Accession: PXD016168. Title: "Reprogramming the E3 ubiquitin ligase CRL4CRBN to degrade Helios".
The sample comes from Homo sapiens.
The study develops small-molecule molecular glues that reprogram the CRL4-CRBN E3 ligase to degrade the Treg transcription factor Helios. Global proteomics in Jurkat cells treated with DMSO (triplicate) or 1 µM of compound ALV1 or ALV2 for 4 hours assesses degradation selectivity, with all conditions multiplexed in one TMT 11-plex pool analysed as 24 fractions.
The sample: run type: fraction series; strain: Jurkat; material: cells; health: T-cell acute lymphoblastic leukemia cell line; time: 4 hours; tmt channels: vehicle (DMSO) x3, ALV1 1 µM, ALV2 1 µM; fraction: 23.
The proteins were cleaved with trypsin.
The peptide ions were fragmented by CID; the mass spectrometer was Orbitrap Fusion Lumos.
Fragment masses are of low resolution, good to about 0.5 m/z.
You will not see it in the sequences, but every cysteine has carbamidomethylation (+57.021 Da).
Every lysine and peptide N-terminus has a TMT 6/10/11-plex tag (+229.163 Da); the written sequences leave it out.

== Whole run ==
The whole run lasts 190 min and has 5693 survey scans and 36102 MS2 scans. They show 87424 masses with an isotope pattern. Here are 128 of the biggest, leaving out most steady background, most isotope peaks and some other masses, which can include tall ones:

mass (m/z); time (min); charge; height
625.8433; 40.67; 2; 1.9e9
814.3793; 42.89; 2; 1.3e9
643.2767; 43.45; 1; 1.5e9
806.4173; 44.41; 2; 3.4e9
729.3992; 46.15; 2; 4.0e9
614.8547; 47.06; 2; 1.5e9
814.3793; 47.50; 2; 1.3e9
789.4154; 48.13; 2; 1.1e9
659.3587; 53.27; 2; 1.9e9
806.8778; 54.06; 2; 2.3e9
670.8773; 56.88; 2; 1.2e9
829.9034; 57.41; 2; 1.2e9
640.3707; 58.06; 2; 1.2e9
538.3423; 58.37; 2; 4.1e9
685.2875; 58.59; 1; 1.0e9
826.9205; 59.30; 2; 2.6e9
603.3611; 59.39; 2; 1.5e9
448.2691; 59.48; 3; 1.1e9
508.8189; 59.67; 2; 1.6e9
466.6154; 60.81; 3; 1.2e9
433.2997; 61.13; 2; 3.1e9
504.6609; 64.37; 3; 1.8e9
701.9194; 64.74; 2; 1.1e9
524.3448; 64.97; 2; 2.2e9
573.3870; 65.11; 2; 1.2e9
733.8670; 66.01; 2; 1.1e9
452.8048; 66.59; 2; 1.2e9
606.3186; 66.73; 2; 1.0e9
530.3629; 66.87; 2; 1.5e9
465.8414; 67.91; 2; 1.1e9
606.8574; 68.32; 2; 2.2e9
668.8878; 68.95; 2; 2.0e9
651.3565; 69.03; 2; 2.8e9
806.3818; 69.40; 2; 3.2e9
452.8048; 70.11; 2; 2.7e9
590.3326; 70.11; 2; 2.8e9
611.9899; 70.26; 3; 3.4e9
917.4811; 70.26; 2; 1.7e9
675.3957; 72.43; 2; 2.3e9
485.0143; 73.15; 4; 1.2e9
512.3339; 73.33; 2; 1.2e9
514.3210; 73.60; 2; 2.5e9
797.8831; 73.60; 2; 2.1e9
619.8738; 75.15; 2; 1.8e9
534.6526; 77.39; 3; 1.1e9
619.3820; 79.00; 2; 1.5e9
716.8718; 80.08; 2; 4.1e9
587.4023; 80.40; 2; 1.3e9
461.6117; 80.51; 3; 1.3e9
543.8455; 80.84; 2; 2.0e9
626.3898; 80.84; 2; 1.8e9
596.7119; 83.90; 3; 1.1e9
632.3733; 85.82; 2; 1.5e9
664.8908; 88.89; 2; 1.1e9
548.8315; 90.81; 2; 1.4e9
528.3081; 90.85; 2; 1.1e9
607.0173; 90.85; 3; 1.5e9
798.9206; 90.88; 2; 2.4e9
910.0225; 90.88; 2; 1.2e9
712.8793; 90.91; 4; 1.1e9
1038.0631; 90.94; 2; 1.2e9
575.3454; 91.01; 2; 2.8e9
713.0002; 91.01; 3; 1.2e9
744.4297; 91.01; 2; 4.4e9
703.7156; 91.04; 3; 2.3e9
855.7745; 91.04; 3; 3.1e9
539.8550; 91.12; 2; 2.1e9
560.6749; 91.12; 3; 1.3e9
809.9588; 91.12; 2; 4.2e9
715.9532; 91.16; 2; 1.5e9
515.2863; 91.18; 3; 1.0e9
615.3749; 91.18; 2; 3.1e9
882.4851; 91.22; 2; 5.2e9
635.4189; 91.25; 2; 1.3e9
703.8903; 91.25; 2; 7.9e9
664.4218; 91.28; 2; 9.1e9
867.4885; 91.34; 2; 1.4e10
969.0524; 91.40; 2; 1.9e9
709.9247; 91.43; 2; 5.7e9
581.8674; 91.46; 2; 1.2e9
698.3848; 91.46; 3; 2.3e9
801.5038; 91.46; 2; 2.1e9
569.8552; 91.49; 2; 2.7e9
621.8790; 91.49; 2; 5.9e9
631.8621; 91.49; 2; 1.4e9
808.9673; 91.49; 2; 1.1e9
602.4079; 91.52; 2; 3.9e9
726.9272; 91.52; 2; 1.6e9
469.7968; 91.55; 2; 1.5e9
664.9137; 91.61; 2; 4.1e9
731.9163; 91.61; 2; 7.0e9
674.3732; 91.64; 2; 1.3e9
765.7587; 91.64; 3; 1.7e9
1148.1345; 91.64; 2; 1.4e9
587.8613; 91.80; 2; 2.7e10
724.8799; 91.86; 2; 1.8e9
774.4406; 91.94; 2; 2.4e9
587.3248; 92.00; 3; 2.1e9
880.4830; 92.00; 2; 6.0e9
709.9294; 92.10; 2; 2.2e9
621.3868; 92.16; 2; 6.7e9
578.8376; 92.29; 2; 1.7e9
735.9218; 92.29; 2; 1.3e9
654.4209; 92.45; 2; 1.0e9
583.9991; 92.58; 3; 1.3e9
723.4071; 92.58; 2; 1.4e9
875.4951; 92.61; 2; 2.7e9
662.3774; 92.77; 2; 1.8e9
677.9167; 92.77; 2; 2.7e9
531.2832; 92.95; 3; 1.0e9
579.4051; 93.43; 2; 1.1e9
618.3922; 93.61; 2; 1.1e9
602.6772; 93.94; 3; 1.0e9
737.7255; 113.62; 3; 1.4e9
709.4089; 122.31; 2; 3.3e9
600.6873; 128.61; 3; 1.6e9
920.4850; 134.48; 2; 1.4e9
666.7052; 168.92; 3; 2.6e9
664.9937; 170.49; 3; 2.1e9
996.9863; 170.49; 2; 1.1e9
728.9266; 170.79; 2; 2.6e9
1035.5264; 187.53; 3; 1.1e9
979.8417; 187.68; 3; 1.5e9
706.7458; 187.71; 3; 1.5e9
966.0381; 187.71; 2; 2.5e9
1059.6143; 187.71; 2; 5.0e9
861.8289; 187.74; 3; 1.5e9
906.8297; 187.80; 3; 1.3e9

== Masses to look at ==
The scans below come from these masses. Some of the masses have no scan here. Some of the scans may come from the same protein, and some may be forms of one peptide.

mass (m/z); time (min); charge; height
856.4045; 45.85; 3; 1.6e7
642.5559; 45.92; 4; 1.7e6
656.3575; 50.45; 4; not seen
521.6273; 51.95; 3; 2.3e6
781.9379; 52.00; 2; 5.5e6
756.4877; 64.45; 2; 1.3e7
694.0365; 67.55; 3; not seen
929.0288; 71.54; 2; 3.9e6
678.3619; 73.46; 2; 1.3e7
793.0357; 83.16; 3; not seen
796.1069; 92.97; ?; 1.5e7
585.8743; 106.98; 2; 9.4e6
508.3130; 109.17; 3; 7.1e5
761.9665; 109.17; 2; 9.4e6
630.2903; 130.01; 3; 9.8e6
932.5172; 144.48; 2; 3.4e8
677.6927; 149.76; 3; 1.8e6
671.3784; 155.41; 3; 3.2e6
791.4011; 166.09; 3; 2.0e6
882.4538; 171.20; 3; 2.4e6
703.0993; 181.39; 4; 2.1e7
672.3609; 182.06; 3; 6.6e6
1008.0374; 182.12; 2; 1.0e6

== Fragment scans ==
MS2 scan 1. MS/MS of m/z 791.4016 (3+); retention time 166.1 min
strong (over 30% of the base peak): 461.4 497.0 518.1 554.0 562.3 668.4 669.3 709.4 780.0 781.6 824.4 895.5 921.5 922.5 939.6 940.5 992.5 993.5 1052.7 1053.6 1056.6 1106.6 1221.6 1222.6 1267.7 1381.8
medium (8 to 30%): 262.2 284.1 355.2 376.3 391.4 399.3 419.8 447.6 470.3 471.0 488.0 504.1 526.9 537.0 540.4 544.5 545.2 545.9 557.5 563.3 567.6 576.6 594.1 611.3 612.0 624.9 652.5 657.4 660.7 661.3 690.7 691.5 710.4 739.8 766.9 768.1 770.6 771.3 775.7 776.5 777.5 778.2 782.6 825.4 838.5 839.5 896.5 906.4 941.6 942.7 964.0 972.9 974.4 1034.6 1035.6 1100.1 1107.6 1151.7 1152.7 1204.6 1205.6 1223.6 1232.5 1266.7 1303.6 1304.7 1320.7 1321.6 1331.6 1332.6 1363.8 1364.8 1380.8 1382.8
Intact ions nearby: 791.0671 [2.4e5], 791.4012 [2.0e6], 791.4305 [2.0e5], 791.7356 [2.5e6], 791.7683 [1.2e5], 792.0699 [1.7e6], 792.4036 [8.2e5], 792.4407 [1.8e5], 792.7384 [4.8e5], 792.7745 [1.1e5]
Possible sequences:
1. YFQIGTIVDNPADFYHSR (prob. 0.99)
Identified fragments: [(262.2, "y2"), (399.3, "y3"), (562.3, "y4"), (709.4, "y5"), (355.2, "y5 2+"), (824.4, "y6"), (895.5, "y7"), (992.5, "y8"), (497.0, "y8 2+"), (1106.6, "y9"), (554.0, "y9 2+"), (1221.6, "y10"), (611.3, "y10 2+"), (1320.7, "y11"), (540.4, "b2"), (668.4, "b3"), (781.6, "b4"), (838.5, "b5"), (939.6, "b6"), (1052.7, "b7"), (1151.7, "b8"), (1266.7, "b9"), (1380.8, "b10"), (1303.6, "y11-NH3"), (921.5, "b6-H2O"), (1034.6, "b7-H2O"), (624.9, "b9-H2O 2+"), (563.3, "y4 13C"), (669.3, "b3 13C"), (710.4, "y5 13C"), (782.6, "b4 13C"), (825.4, "y6 13C"), (839.5, "b5 13C"), (896.5, "y7 13C"), (940.5, "b6 13C"), (1053.6, "b7 13C")]

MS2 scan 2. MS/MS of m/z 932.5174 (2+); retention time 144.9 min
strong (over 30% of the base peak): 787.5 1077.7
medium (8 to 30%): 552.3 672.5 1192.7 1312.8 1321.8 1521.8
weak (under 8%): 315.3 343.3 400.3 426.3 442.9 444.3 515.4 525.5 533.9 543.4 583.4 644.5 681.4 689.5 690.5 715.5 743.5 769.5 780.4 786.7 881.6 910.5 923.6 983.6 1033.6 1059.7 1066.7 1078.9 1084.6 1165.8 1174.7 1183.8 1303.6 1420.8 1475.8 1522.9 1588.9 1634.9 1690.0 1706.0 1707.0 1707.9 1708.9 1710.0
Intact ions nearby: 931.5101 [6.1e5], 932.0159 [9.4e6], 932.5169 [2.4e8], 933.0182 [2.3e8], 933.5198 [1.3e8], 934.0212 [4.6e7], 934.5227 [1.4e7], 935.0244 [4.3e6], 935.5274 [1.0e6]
Possible sequences:
1. LTVEDPVTVEYITR (prob. 0.99)
Identified fragments: [(552.3, "y4"), (681.4, "y5"), (881.6, "y7"), (1077.7, "y9"), (1192.7, "y10"), (1321.8, "y11"), (1420.8, "y12"), (1521.8, "y13"), (343.3, "b1"), (444.3, "b2"), (543.4, "b3"), (672.5, "b4"), (787.5, "b5"), (983.6, "b7"), (1084.6, "b8"), (1183.8, "b9"), (1312.8, "b10"), (1475.8, "b11"), (1690.0, "b13"), (1059.7, "y9-H2O"), (1174.7, "y10-H2O"), (426.3, "b2-H2O"), (525.5, "b3-H2O"), (769.5, "b5-H2O"), (1066.7, "b8-H2O"), (1165.8, "b9-H2O"), (315.3, "a1"), (923.6, "parent-H2O 2+"), (1078.9, "y9 13C"), (1522.9, "y13 13C")]

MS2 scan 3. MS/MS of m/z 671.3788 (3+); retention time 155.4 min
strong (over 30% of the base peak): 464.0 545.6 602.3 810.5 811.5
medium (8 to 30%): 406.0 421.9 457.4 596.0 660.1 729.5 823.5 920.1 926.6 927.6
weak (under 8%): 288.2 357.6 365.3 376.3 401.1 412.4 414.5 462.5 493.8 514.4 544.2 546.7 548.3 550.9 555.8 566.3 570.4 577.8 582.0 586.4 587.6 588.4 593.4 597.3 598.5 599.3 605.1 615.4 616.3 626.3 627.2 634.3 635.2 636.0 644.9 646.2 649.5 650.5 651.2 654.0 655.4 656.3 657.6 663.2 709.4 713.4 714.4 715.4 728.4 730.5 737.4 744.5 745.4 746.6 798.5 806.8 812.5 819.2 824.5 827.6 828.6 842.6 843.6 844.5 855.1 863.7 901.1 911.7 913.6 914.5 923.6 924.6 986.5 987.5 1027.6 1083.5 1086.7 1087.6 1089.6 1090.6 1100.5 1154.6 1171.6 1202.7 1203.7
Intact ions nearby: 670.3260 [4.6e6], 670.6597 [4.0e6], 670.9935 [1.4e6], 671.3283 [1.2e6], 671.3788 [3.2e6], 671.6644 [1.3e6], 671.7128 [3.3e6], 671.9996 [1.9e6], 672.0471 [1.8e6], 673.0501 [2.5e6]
Possible sequences:
1. CQPVLVYIPPQAELR (prob. 0.99)
Identified fragments: [(288.2, "y2"), (616.3, "y5"), (713.4, "y6"), (810.5, "y7"), (406.0, "y7 2+"), (923.6, "y8"), (1086.7, "y9"), (615.4, "b3"), (714.4, "b4"), (827.6, "b5"), (926.6, "b6"), (464.0, "b6 2+"), (1089.6, "b7"), (545.6, "b7 2+"), (1202.7, "b8"), (602.3, "b8 2+"), (715.4, "b4 13C"), (828.6, "b5 13C")]

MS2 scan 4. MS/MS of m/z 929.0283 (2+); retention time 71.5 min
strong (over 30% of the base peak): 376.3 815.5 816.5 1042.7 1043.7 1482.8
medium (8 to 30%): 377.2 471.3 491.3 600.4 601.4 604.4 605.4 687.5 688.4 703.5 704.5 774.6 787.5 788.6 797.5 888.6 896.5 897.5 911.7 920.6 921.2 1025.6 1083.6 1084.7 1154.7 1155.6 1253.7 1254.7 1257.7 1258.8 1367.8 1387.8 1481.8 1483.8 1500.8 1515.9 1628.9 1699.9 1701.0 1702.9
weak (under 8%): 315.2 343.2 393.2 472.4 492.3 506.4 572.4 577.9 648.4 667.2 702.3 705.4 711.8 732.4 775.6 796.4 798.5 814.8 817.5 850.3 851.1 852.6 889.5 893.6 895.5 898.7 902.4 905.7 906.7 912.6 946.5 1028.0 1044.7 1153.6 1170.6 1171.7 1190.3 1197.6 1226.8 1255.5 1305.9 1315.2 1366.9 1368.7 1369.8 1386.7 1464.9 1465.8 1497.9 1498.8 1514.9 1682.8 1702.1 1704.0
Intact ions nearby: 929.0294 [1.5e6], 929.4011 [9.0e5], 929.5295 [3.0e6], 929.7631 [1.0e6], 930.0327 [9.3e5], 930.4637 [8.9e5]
Possible sequences:
1. LQESQPGNAVIDK (prob. 0.99)
Identified fragments: [(376.3, "y1"), (491.3, "y2"), (604.4, "y3"), (703.5, "y4"), (774.6, "y5"), (888.6, "y6"), (1042.7, "y8"), (1170.6, "y9"), (1257.7, "y10"), (1386.7, "y11"), (1514.9, "y12"), (343.2, "b1"), (471.3, "b2"), (600.4, "b3"), (687.5, "b4"), (815.5, "b5"), (1083.6, "b8"), (1154.7, "b9"), (1253.7, "b10"), (1366.9, "b11"), (1481.8, "b12"), (1025.6, "y8-NH3"), (1153.6, "y9-NH3"), (1369.8, "y11-NH3"), (797.5, "b5-H2O"), (895.5, "b6-NH3"), (1464.9, "b12-NH3"), (315.2, "a1"), (572.4, "a3"), (787.5, "a5"), (377.2, "y1 13C"), (472.4, "b2 13C"), (492.3, "y2 13C"), (775.6, "y5 13C"), (889.5, "y6 13C"), (1155.6, "b9 13C"), (1465.8, "b12-NH3 13C")]

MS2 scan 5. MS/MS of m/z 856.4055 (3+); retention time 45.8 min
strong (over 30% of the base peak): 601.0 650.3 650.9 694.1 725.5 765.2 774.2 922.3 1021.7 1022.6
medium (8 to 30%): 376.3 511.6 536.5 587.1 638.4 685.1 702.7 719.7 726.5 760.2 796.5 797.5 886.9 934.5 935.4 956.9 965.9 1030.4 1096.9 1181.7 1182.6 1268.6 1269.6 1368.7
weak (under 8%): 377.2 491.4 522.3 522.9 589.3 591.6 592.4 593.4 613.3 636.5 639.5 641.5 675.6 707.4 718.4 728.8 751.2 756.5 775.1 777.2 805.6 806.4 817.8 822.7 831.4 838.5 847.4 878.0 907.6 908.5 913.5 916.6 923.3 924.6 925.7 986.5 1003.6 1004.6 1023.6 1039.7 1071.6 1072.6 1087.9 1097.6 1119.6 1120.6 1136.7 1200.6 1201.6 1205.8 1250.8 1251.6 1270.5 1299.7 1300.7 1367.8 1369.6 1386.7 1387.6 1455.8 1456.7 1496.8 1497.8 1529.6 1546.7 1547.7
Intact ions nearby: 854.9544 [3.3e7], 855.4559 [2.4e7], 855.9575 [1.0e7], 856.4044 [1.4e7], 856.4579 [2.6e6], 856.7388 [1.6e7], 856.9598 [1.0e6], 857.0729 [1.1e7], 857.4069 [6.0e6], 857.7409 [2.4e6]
Possible sequences:
1. TEEESEHEVSCPQASFDK (prob. 0.99)
Identified fragments: [(376.3, "y1"), (491.4, "y2"), (638.4, "y3"), (725.5, "y4"), (796.5, "y5"), (924.6, "y6"), (1021.7, "y7"), (511.6, "y7 2+"), (1181.7, "y8"), (1268.6, "y9"), (1367.8, "y10"), (1496.8, "y11"), (589.3, "b3"), (718.4, "b4"), (805.6, "b5"), (934.5, "b6"), (1071.6, "b7"), (536.5, "b7 2+"), (1200.6, "b8"), (601.0, "b8 2+"), (1299.7, "b9"), (650.3, "b9 2+"), (1386.7, "b10"), (694.1, "b10 2+"), (1546.7, "b11"), (774.2, "b11 2+"), (886.9, "b13 2+"), (922.3, "b14 2+"), (965.9, "b15 2+"), (1096.9, "b17 2+"), (1003.6, "y7-H2O"), (1368.7, "b10-H2O"), (956.9, "b15-H2O 2+ or b15-NH3 2+"), (1030.4, "b16-H2O 2+ or b16-NH3 2+"), (377.2, "y1 13C"), (639.5, "y3 13C"), (726.5, "y4 13C"), (797.5, "y5 13C"), (935.4, "b6 13C"), (1022.6, "y7 13C"), (1182.6, "y8 13C"), (1201.6, "b8 13C"), (1269.6, "y9 13C"), (1300.7, "b9 13C"), (1369.6, "b10-H2O 13C"), (1387.6, "b10 13C")]

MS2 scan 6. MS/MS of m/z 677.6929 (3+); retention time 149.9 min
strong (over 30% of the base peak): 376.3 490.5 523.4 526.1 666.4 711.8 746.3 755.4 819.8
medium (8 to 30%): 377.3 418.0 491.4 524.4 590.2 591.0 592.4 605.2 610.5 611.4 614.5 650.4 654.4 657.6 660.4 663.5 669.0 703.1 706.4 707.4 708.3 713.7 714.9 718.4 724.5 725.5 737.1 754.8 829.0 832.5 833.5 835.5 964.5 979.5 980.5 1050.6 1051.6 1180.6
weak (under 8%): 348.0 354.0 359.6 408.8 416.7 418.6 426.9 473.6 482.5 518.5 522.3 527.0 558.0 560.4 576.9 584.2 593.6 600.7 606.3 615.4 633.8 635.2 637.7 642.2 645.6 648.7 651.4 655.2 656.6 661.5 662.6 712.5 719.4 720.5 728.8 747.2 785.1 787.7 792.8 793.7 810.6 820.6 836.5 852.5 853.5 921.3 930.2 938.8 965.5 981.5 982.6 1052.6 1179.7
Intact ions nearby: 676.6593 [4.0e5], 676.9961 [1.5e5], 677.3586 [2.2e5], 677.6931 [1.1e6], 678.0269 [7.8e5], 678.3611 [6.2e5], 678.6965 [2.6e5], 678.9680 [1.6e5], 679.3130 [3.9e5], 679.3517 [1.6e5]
Possible sequences:
1. DM[Oxidation]ILNFAEQNSFK (prob. 0.99)
Identified fragments: [(376.3, "y1"), (523.4, "y2"), (610.5, "y3"), (724.5, "y4"), (852.5, "y5"), (657.6, "y9 2+"), (718.4, "b4"), (832.5, "b5"), (979.5, "b6"), (490.5, "b6 2+"), (1050.6, "b7"), (526.1, "b7 2+"), (1179.7, "b8"), (590.2, "b8 2+"), (654.4, "b9 2+"), (711.8, "b10 2+"), (754.8, "b11 2+"), (592.4, "y3-H2O"), (964.5, "y6-NH3"), (377.3, "y1 13C"), (524.4, "y2 13C"), (611.4, "y3 13C"), (719.4, "b4 13C"), (725.5, "y4 13C"), (833.5, "b5 13C"), (965.5, "y6-NH3 13C")]

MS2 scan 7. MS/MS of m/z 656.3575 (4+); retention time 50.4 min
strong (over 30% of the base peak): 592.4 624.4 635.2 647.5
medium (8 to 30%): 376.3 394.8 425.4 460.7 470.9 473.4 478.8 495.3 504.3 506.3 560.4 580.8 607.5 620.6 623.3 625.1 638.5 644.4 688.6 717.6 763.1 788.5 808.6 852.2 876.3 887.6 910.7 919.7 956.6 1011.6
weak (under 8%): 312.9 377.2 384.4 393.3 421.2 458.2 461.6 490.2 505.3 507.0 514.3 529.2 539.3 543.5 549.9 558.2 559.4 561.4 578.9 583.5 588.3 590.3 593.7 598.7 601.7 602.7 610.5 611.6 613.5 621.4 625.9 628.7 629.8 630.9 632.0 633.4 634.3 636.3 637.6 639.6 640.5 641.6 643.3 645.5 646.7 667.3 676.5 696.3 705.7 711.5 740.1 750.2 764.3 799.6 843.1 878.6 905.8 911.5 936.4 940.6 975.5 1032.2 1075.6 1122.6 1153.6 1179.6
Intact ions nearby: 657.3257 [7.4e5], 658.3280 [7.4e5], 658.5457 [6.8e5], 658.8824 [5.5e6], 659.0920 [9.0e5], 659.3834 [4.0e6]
Possible sequences:
1. HGAEPQASPAVHLPESPQSPK (prob. 0.99)
Identified fragments: [(376.3, "y1"), (473.4, "y2"), (560.4, "y3"), (808.6, "y13 2+"), (852.2, "y14 2+"), (887.6, "y15 2+"), (592.4, "y15 3+"), (495.3, "b3"), (624.4, "b4"), (425.4, "b6 2+"), (460.7, "b7 2+"), (504.3, "b8 2+"), (588.3, "b10 2+"), (763.1, "b13 2+"), (876.3, "b15 2+"), (919.7, "b16 2+"), (717.6, "b19 3+"), (910.7, "b16-H2O 2+"), (688.6, "y4 or b18 3+"), (377.2, "y1 13C"), (561.4, "y3 13C")]

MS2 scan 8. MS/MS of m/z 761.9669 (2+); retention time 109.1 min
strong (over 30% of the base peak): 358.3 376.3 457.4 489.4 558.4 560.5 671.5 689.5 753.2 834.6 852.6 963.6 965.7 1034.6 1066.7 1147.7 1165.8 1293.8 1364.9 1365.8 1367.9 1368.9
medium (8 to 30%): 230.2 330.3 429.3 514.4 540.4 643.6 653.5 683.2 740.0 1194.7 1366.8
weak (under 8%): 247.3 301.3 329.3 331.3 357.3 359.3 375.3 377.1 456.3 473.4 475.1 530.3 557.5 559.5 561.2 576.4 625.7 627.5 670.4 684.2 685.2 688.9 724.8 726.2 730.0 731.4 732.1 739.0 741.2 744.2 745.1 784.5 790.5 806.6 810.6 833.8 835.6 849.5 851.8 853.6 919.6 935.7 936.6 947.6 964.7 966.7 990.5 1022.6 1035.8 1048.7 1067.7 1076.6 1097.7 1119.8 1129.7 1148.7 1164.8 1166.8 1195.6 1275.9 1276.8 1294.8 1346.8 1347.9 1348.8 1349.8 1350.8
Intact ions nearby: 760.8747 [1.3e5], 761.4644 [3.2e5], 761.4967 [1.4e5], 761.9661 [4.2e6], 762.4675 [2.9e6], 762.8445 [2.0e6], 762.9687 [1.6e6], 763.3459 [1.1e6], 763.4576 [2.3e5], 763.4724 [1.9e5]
Possible sequences:
1. QVTLYEALK (prob. 0.99)
Identified fragments: [(376.3, "y1"), (489.4, "y2"), (560.5, "y3"), (689.5, "y4"), (852.6, "y5"), (965.7, "y6"), (1066.7, "y7"), (1165.8, "y8"), (358.3, "b1"), (457.4, "b2"), (558.4, "b3"), (671.5, "b4"), (834.6, "b5"), (963.6, "b6"), (1034.6, "b7"), (1147.7, "b8"), (947.6, "y6-H2O"), (1048.7, "y7-H2O"), (540.4, "b3-H2O"), (653.5, "b4-H2O"), (1129.7, "b8-H2O"), (330.3, "a1"), (429.3, "a2"), (530.3, "a3"), (643.6, "a4"), (806.6, "a5"), (935.7, "a6"), (1119.8, "a8"), (753.2, "parent-H2O 2+"), (559.5, "b3 13C"), (853.6, "y5 13C"), (964.7, "b6 13C"), (966.7, "y6 13C"), (1035.8, "b7 13C"), (1067.7, "y7 13C"), (1166.8, "y8 13C")]

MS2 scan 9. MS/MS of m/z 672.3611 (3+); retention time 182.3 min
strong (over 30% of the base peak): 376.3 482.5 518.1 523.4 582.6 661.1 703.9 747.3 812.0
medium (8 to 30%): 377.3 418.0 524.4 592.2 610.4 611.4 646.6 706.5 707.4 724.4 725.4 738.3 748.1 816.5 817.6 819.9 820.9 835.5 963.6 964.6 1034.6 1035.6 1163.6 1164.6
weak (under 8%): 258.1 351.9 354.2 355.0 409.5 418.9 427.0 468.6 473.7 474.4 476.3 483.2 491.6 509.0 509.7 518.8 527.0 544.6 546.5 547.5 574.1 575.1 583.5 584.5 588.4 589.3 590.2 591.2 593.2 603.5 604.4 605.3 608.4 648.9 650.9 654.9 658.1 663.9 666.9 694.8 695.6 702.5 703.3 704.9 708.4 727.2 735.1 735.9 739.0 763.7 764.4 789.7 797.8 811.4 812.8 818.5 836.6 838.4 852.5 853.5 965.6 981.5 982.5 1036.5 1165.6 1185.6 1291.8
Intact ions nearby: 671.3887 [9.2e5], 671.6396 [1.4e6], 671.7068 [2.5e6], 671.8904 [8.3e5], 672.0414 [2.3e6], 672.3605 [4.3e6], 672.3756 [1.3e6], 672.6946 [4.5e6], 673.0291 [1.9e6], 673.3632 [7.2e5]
Against scan 6, the neutral mass is about 16.00 Da lighter. The peaks in common include that scan's y1, y2, y3, y4 and y5. Moved by the same mass, divided by the ion's charge: scan 6's b4 to 702.5, b5 to 816.5, b6 to 963.6, b6 2+ to 482.5, b7 to 1034.6.
Possible sequences:
1. DMILNFAEQNSFK (prob. 0.99)
Identified fragments: [(376.3, "y1"), (523.4, "y2"), (610.4, "y3"), (724.4, "y4"), (852.5, "y5"), (981.5, "y6"), (476.3, "b2"), (589.3, "b3"), (702.5, "b4"), (816.5, "b5"), (963.6, "b6"), (482.5, "b6 2+"), (1034.6, "b7"), (518.1, "b7 2+"), (1163.6, "b8"), (582.6, "b8 2+"), (1291.8, "b9"), (646.6, "b9 2+"), (747.3, "b11 2+"), (820.9, "b12 2+"), (707.4, "y4-NH3"), (835.5, "y5-NH3"), (964.6, "y6-NH3"), (1035.6, "y7-NH3"), (377.3, "y1 13C"), (524.4, "y2 13C"), (708.4, "y4-NH3 13C"), (725.4, "y4 13C"), (836.6, "y5-NH3 13C"), (965.6, "y6-NH3 13C"), (982.5, "y6 13C"), (1036.5, "y7-NH3 13C")]

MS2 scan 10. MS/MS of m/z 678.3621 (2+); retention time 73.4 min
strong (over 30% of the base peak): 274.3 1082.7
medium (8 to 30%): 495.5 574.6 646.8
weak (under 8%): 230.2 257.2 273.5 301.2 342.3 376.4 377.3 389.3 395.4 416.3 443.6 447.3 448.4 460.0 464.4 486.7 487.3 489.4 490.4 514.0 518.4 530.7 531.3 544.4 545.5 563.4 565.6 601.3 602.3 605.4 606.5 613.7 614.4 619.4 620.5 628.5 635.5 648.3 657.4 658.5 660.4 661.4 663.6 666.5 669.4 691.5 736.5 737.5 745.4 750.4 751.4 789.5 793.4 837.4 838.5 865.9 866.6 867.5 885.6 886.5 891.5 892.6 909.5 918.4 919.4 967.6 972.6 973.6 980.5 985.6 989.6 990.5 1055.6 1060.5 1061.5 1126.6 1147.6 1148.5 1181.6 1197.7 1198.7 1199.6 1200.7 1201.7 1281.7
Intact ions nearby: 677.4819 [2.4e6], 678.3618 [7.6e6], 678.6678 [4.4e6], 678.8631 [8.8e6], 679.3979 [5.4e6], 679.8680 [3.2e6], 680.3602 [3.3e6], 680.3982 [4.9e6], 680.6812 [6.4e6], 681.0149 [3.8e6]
Possible sequences:
1. AYVQFEDVR (prob. 0.99)
Identified fragments: [(274.3, "y2"), (389.3, "y3"), (793.4, "y6"), (892.6, "y7"), (1055.6, "y8"), (301.2, "b1"), (464.4, "b2"), (563.4, "b3"), (691.5, "b4"), (838.5, "b5"), (967.6, "b6"), (1082.7, "b7"), (1181.6, "b8"), (257.2, "y2-NH3"), (648.3, "y5-NH3"), (669.4, "parent-H2O 2+")]

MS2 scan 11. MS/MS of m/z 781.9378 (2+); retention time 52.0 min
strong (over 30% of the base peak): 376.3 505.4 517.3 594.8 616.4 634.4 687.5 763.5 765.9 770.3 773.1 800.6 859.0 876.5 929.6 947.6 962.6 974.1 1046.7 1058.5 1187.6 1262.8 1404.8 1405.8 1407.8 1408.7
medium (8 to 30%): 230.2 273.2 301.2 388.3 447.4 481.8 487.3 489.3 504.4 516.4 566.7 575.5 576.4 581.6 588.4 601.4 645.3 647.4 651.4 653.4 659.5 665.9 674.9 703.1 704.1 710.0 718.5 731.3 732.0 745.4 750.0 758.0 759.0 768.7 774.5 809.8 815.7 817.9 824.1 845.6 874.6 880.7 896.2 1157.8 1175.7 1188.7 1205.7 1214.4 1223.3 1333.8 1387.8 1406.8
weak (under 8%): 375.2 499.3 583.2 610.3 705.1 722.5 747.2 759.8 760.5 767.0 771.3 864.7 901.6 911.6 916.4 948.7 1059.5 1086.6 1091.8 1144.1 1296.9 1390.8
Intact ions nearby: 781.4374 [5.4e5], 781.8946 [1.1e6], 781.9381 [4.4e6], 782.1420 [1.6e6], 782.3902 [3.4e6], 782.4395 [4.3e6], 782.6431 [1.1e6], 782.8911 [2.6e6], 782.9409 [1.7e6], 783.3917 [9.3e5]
Possible sequences:
1. ASEVAIEEEK (prob. 0.99)
Identified fragments: [(376.3, "y1"), (505.4, "y2"), (634.4, "y3"), (763.5, "y4"), (876.5, "y5"), (947.6, "y6"), (1046.7, "y7"), (1175.7, "y8"), (1262.8, "y9"), (301.2, "b1"), (388.3, "b2"), (517.3, "b3"), (616.4, "b4"), (687.5, "b5"), (800.6, "b6"), (929.6, "b7"), (1058.5, "b8"), (1187.6, "b9"), (745.4, "y4-H2O"), (499.3, "b3-H2O"), (911.6, "b7-H2O"), (273.2, "a1"), (489.3, "a3"), (659.5, "a5"), (901.6, "a7"), (588.4, "a4 or y8 2+"), (773.1, "parent-H2O 2+"), (948.7, "y6 13C"), (1059.5, "b8 13C"), (1188.7, "b9 13C")]

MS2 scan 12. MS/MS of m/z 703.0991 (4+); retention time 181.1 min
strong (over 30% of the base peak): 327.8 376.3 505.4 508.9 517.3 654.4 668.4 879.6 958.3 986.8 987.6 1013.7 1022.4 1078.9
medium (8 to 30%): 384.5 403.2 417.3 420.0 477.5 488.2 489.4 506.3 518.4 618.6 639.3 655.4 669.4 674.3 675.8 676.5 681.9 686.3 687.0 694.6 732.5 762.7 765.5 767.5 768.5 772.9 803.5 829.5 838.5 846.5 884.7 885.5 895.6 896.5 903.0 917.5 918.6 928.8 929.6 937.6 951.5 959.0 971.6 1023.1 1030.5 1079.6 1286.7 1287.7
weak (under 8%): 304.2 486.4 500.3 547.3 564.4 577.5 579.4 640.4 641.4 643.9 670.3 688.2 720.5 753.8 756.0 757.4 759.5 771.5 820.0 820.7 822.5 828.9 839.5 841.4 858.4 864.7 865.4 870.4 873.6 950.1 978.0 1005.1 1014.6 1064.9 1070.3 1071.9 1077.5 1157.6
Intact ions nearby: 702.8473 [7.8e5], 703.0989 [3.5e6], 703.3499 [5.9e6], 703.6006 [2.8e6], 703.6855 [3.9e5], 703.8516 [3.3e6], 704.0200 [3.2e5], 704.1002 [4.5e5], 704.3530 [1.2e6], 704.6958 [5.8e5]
Possible sequences:
1. GFAYVQFEDVRDAEDALHNLDR (prob. 0.99)
Identified fragments: [(403.2, "y3"), (517.3, "y4"), (654.4, "y5"), (327.8, "y5 2+"), (838.5, "y7"), (420.0, "y7 2+"), (508.9, "y13 3+"), (884.7, "y15 2+"), (958.3, "y16 2+"), (639.3, "y16 3+"), (505.4, "b3"), (668.4, "b4"), (895.6, "b6"), (1286.7, "b9"), (771.5, "b11 2+"), (828.9, "b12 2+"), (864.7, "b13 2+"), (986.8, "b15 2+"), (1078.9, "b17 2+"), (384.5, "y6 2+ or b5 2+"), (477.5, "y8 2+ or a3"), (762.7, "y13 2+ or b11-H2O 2+"), (767.5, "y6 or b5"), (1022.4, "b16 2+ or y17 2+"), (506.3, "b3 13C"), (518.4, "y4 13C"), (655.4, "y5 13C"), (669.4, "b4 13C"), (839.5, "y7 13C"), (896.5, "b6 13C"), (1287.7, "b9 13C")]

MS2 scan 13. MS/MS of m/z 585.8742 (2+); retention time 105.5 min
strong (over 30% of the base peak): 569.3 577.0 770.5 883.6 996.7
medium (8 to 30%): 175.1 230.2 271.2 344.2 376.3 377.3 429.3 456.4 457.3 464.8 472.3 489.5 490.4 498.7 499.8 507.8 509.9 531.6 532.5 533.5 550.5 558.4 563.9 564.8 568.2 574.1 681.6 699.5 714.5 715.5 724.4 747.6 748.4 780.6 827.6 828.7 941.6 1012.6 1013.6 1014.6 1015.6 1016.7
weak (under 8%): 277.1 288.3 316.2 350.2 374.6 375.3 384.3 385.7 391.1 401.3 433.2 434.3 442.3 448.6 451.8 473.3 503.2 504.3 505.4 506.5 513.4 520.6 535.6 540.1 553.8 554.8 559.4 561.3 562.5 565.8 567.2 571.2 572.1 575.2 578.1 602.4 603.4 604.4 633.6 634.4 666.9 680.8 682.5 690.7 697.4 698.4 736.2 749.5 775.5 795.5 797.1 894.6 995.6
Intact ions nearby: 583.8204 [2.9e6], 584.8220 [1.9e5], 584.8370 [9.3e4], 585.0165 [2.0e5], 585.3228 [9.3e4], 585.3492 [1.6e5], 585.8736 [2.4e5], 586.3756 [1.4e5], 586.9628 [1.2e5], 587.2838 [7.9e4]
Possible sequences:
1. NIELAIIR (prob. 0.99)
Identified fragments: [(175.1, "y1"), (288.3, "y2"), (401.3, "y3"), (472.3, "y4"), (714.5, "y6"), (827.6, "y7"), (344.2, "b1"), (457.3, "b2"), (699.5, "b4"), (770.5, "b5"), (883.6, "b6"), (996.7, "b7"), (271.2, "y2-NH3"), (384.3, "y3-NH3"), (697.4, "y6-NH3"), (569.3, "b3-NH3"), (316.2, "a1"), (429.3, "a2"), (558.4, "a3"), (577.0, "parent-H2O 2+"), (473.3, "y4 13C"), (715.5, "y6 13C"), (828.7, "y7 13C")]

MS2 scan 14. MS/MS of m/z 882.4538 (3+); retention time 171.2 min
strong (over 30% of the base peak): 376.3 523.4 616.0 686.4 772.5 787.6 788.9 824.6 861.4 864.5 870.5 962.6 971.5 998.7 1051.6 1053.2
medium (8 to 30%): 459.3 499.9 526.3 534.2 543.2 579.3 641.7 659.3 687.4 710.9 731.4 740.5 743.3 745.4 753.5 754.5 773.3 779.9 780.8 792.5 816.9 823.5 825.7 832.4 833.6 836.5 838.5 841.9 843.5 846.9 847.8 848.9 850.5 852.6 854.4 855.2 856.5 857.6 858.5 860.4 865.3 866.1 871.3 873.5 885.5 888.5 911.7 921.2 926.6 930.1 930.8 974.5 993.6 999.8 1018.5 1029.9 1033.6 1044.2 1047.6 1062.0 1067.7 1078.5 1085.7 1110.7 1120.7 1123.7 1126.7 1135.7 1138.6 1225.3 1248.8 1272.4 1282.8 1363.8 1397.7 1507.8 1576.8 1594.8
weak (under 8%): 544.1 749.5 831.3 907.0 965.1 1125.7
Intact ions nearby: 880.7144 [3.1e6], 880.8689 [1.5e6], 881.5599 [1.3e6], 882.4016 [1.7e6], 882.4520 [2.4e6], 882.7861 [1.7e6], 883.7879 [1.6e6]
Possible sequences:
1. LSDGGLLLSYDGSSYTTYM[Oxidation]K (prob. 0.99)
Identified fragments: [(376.3, "y1"), (523.4, "y2"), (686.4, "y3"), (787.6, "y4"), (888.5, "y5"), (1051.6, "y6"), (526.3, "y6 2+"), (1138.6, "y7"), (1282.8, "y9"), (1397.7, "y10"), (824.6, "y12 2+"), (659.3, "b5"), (772.5, "b6"), (885.5, "b7"), (998.7, "b8"), (1085.7, "b9"), (1248.8, "b10"), (1363.8, "b11"), (710.9, "b12 2+"), (1507.8, "b13"), (1594.8, "b14"), (930.1, "b16 2+"), (1062.0, "b18 2+"), (1135.7, "b19 2+"), (1033.6, "y6-H2O"), (1067.7, "b9-H2O"), (616.0, "b10-H2O 2+"), (745.4, "b13-H2O 2+"), (1576.8, "b14-H2O"), (788.9, "b14-H2O 2+"), (971.5, "b17-H2O 2+"), (1053.2, "b18-H2O 2+"), (1126.7, "b19-H2O 2+"), (754.5, "b6-H2O or b13 2+"), (870.5, "b15-H2O 2+ or y5-H2O"), (687.4, "y3 13C"), (773.3, "b6 13C"), (999.8, "b8 13C")]

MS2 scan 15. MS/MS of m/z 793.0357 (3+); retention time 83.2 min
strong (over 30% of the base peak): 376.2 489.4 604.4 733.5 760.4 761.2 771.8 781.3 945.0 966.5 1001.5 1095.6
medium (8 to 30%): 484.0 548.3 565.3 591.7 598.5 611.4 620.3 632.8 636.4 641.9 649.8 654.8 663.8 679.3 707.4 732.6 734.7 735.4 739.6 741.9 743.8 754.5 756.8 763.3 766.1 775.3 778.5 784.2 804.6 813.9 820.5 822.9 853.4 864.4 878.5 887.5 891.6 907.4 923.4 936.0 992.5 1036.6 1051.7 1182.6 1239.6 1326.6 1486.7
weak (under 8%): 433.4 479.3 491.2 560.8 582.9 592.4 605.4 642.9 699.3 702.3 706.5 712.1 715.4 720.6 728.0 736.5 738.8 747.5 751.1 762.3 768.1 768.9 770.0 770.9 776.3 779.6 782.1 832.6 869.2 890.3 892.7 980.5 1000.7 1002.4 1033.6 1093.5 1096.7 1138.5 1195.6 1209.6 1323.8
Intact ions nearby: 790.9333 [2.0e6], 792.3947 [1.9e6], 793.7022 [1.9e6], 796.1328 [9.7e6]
Possible sequences:
1. MGM[Oxidation]ACGLESGSCSAEDLK (prob. 0.55)
2. M[Oxidation]GMACGLESGSCSAEDLK (prob. 0.40)
Identified fragments for the first candidate: [(376.2, "y1"), (489.4, "y2"), (604.4, "y3"), (733.5, "y4"), (804.6, "y5"), (891.6, "y6"), (1051.7, "y7"), (1138.5, "y8"), (1195.6, "y9"), (598.5, "y9 2+"), (641.9, "y10 2+"), (706.5, "y11 2+"), (763.3, "y12 2+"), (907.4, "y15 2+"), (980.5, "y16 2+"), (565.3, "b3"), (636.4, "b4"), (853.4, "b6"), (966.5, "b7"), (484.0, "b7 2+"), (1095.6, "b8"), (1182.6, "b9"), (591.7, "b9 2+"), (1239.6, "b10"), (620.3, "b10 2+"), (1326.6, "b11"), (663.8, "b11 2+"), (1486.7, "b12"), (743.8, "b12 2+"), (822.9, "b14 2+"), (887.5, "b15 2+"), (945.0, "b16 2+"), (1001.5, "b17 2+"), (715.4, "y4-H2O"), (1033.6, "y7-H2O"), (582.9, "b9-H2O 2+"), (611.4, "b10-H2O 2+"), (813.9, "b14-H2O 2+"), (878.5, "b15-H2O 2+"), (936.0, "b16-H2O 2+"), (992.5, "b17-H2O 2+"), (548.3, "b8 2+ or b3-NH3"), (778.5, "b13-H2O 2+ or b5-H2O"), (605.4, "y3 13C"), (734.7, "y4 13C"), (892.7, "y6 13C"), (1096.7, "b8 13C")]

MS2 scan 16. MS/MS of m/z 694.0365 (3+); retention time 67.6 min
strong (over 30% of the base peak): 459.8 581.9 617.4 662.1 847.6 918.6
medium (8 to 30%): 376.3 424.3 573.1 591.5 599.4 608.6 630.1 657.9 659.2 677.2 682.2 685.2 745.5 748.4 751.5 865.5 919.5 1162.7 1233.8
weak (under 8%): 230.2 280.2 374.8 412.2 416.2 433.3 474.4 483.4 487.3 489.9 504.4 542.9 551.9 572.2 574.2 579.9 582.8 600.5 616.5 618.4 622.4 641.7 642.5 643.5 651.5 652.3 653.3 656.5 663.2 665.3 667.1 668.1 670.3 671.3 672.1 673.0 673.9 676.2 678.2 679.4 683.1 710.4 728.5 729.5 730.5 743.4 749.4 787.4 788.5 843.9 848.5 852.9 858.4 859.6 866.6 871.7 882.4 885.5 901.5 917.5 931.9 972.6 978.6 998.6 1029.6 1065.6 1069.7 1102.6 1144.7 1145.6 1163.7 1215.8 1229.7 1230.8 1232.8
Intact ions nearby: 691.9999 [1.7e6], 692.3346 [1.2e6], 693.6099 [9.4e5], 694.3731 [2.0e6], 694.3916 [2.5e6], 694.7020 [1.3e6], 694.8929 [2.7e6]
Possible sequences:
1. TTGQMVAPSLNCSQK (prob. 0.99)
Identified fragments: [(504.4, "y2"), (591.5, "y3"), (751.5, "y4"), (865.5, "y5"), (978.6, "y6"), (1065.6, "y7"), (1162.7, "y8"), (581.9, "y8 2+"), (1233.8, "y9"), (667.1, "y10 2+"), (748.4, "b5"), (847.6, "b6"), (918.6, "b7"), (459.8, "b7 2+"), (1102.6, "b9"), (745.5, "b12 2+"), (487.3, "y2-NH3"), (573.1, "y8-H2O 2+"), (657.9, "y10-H2O 2+"), (376.3, "y1 or y4 2+"), (424.3, "b6 2+ or y5-H2O 2+"), (599.4, "b4-H2O or b10-H2O 2+"), (608.6, "b10 2+ or y9-H2O 2+"), (617.4, "b4 or y9 2+"), (749.4, "b5 13C"), (866.6, "y5 13C"), (919.5, "b7 13C"), (1163.7, "y8 13C")]

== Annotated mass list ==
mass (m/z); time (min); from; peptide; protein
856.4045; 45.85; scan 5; TEEESEHEVSCPQASFDK; RBBP8
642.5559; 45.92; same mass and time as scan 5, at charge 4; TEEESEHEVSCPQASFDK; RBBP8
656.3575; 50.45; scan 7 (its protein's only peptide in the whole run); HGAEPQASPAVHLPESPQSPK; ARID5A (rests on one peptide)
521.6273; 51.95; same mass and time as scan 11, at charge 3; ASEVAIEEEK; DNTTIP2
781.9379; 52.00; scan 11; ASEVAIEEEK; DNTTIP2
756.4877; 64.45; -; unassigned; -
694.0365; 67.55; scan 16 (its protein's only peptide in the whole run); TTGQMVAPSLNCSQK; HPS1 (rests on one peptide)
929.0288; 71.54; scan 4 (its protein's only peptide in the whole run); LQESQPGNAVIDK; SDE2 (rests on one peptide)
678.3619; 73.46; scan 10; AYVQFEDVR; SRSF10 (or a close relative)
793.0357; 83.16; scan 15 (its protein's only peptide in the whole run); MGM[Oxidation]ACGLESGSCSAEDLK (site uncertain); TFDP1 (rests on one peptide)
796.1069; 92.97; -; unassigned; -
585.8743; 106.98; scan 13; NIELAIIR; PSMA8
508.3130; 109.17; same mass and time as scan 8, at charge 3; QVTLYEALK; RBBP8
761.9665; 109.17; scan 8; QVTLYEALK; RBBP8
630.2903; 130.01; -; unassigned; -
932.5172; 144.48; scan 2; LTVEDPVTVEYITR; PSMA8 (or a close relative)
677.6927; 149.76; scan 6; DM[Oxidation]ILNFAEQNSFK; PFKFB2
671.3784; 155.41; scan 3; CQPVLVYIPPQAELR; ACACA
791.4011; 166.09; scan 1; YFQIGTIVDNPADFYHSR; DNTTIP2
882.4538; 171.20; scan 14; LSDGGLLLSYDGSSYTTYM[Oxidation]K; ACACA
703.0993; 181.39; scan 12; GFAYVQFEDVRDAEDALHNLDR; SRSF10
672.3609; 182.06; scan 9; DMILNFAEQNSFK; PFKFB2
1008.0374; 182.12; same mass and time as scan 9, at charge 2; DMILNFAEQNSFK; PFKFB2

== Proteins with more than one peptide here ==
- Scans 1 and 11: 2 peptides of Deoxynucleotidyltransferase terminal-interacting protein 2 (DNTTIP2, Q5QJE6). These scans cover residues 511-520 and 687-704 of its 756 residues.
- Scans 2 and 13: 2 peptides of Proteasome subunit alpha-type 8 (PSMA8, Q8TAA3). These scans cover residues 104-117 and 213-220 of its 256 residues. 1 of the peptides could also come from a close relative.
- Scans 3 and 14: 2 peptides of Acetyl-CoA carboxylase 1 (ACACA, Q13085). These scans cover residues 709-728 and 2075-2089 of its 2346 residues.
- Scans 5 and 8: 2 peptides of DNA endonuclease RBBP8 (RBBP8, Q99708). These scans cover residues 450-467 and 518-526 of its 897 residues.
- Scans 10 and 12: 2 peptides of Serine/arginine-rich splicing factor 10 (SRSF10, O75494). These scans cover residues 52-73 of its 262 residues. 1 of the peptides could also come from a close relative.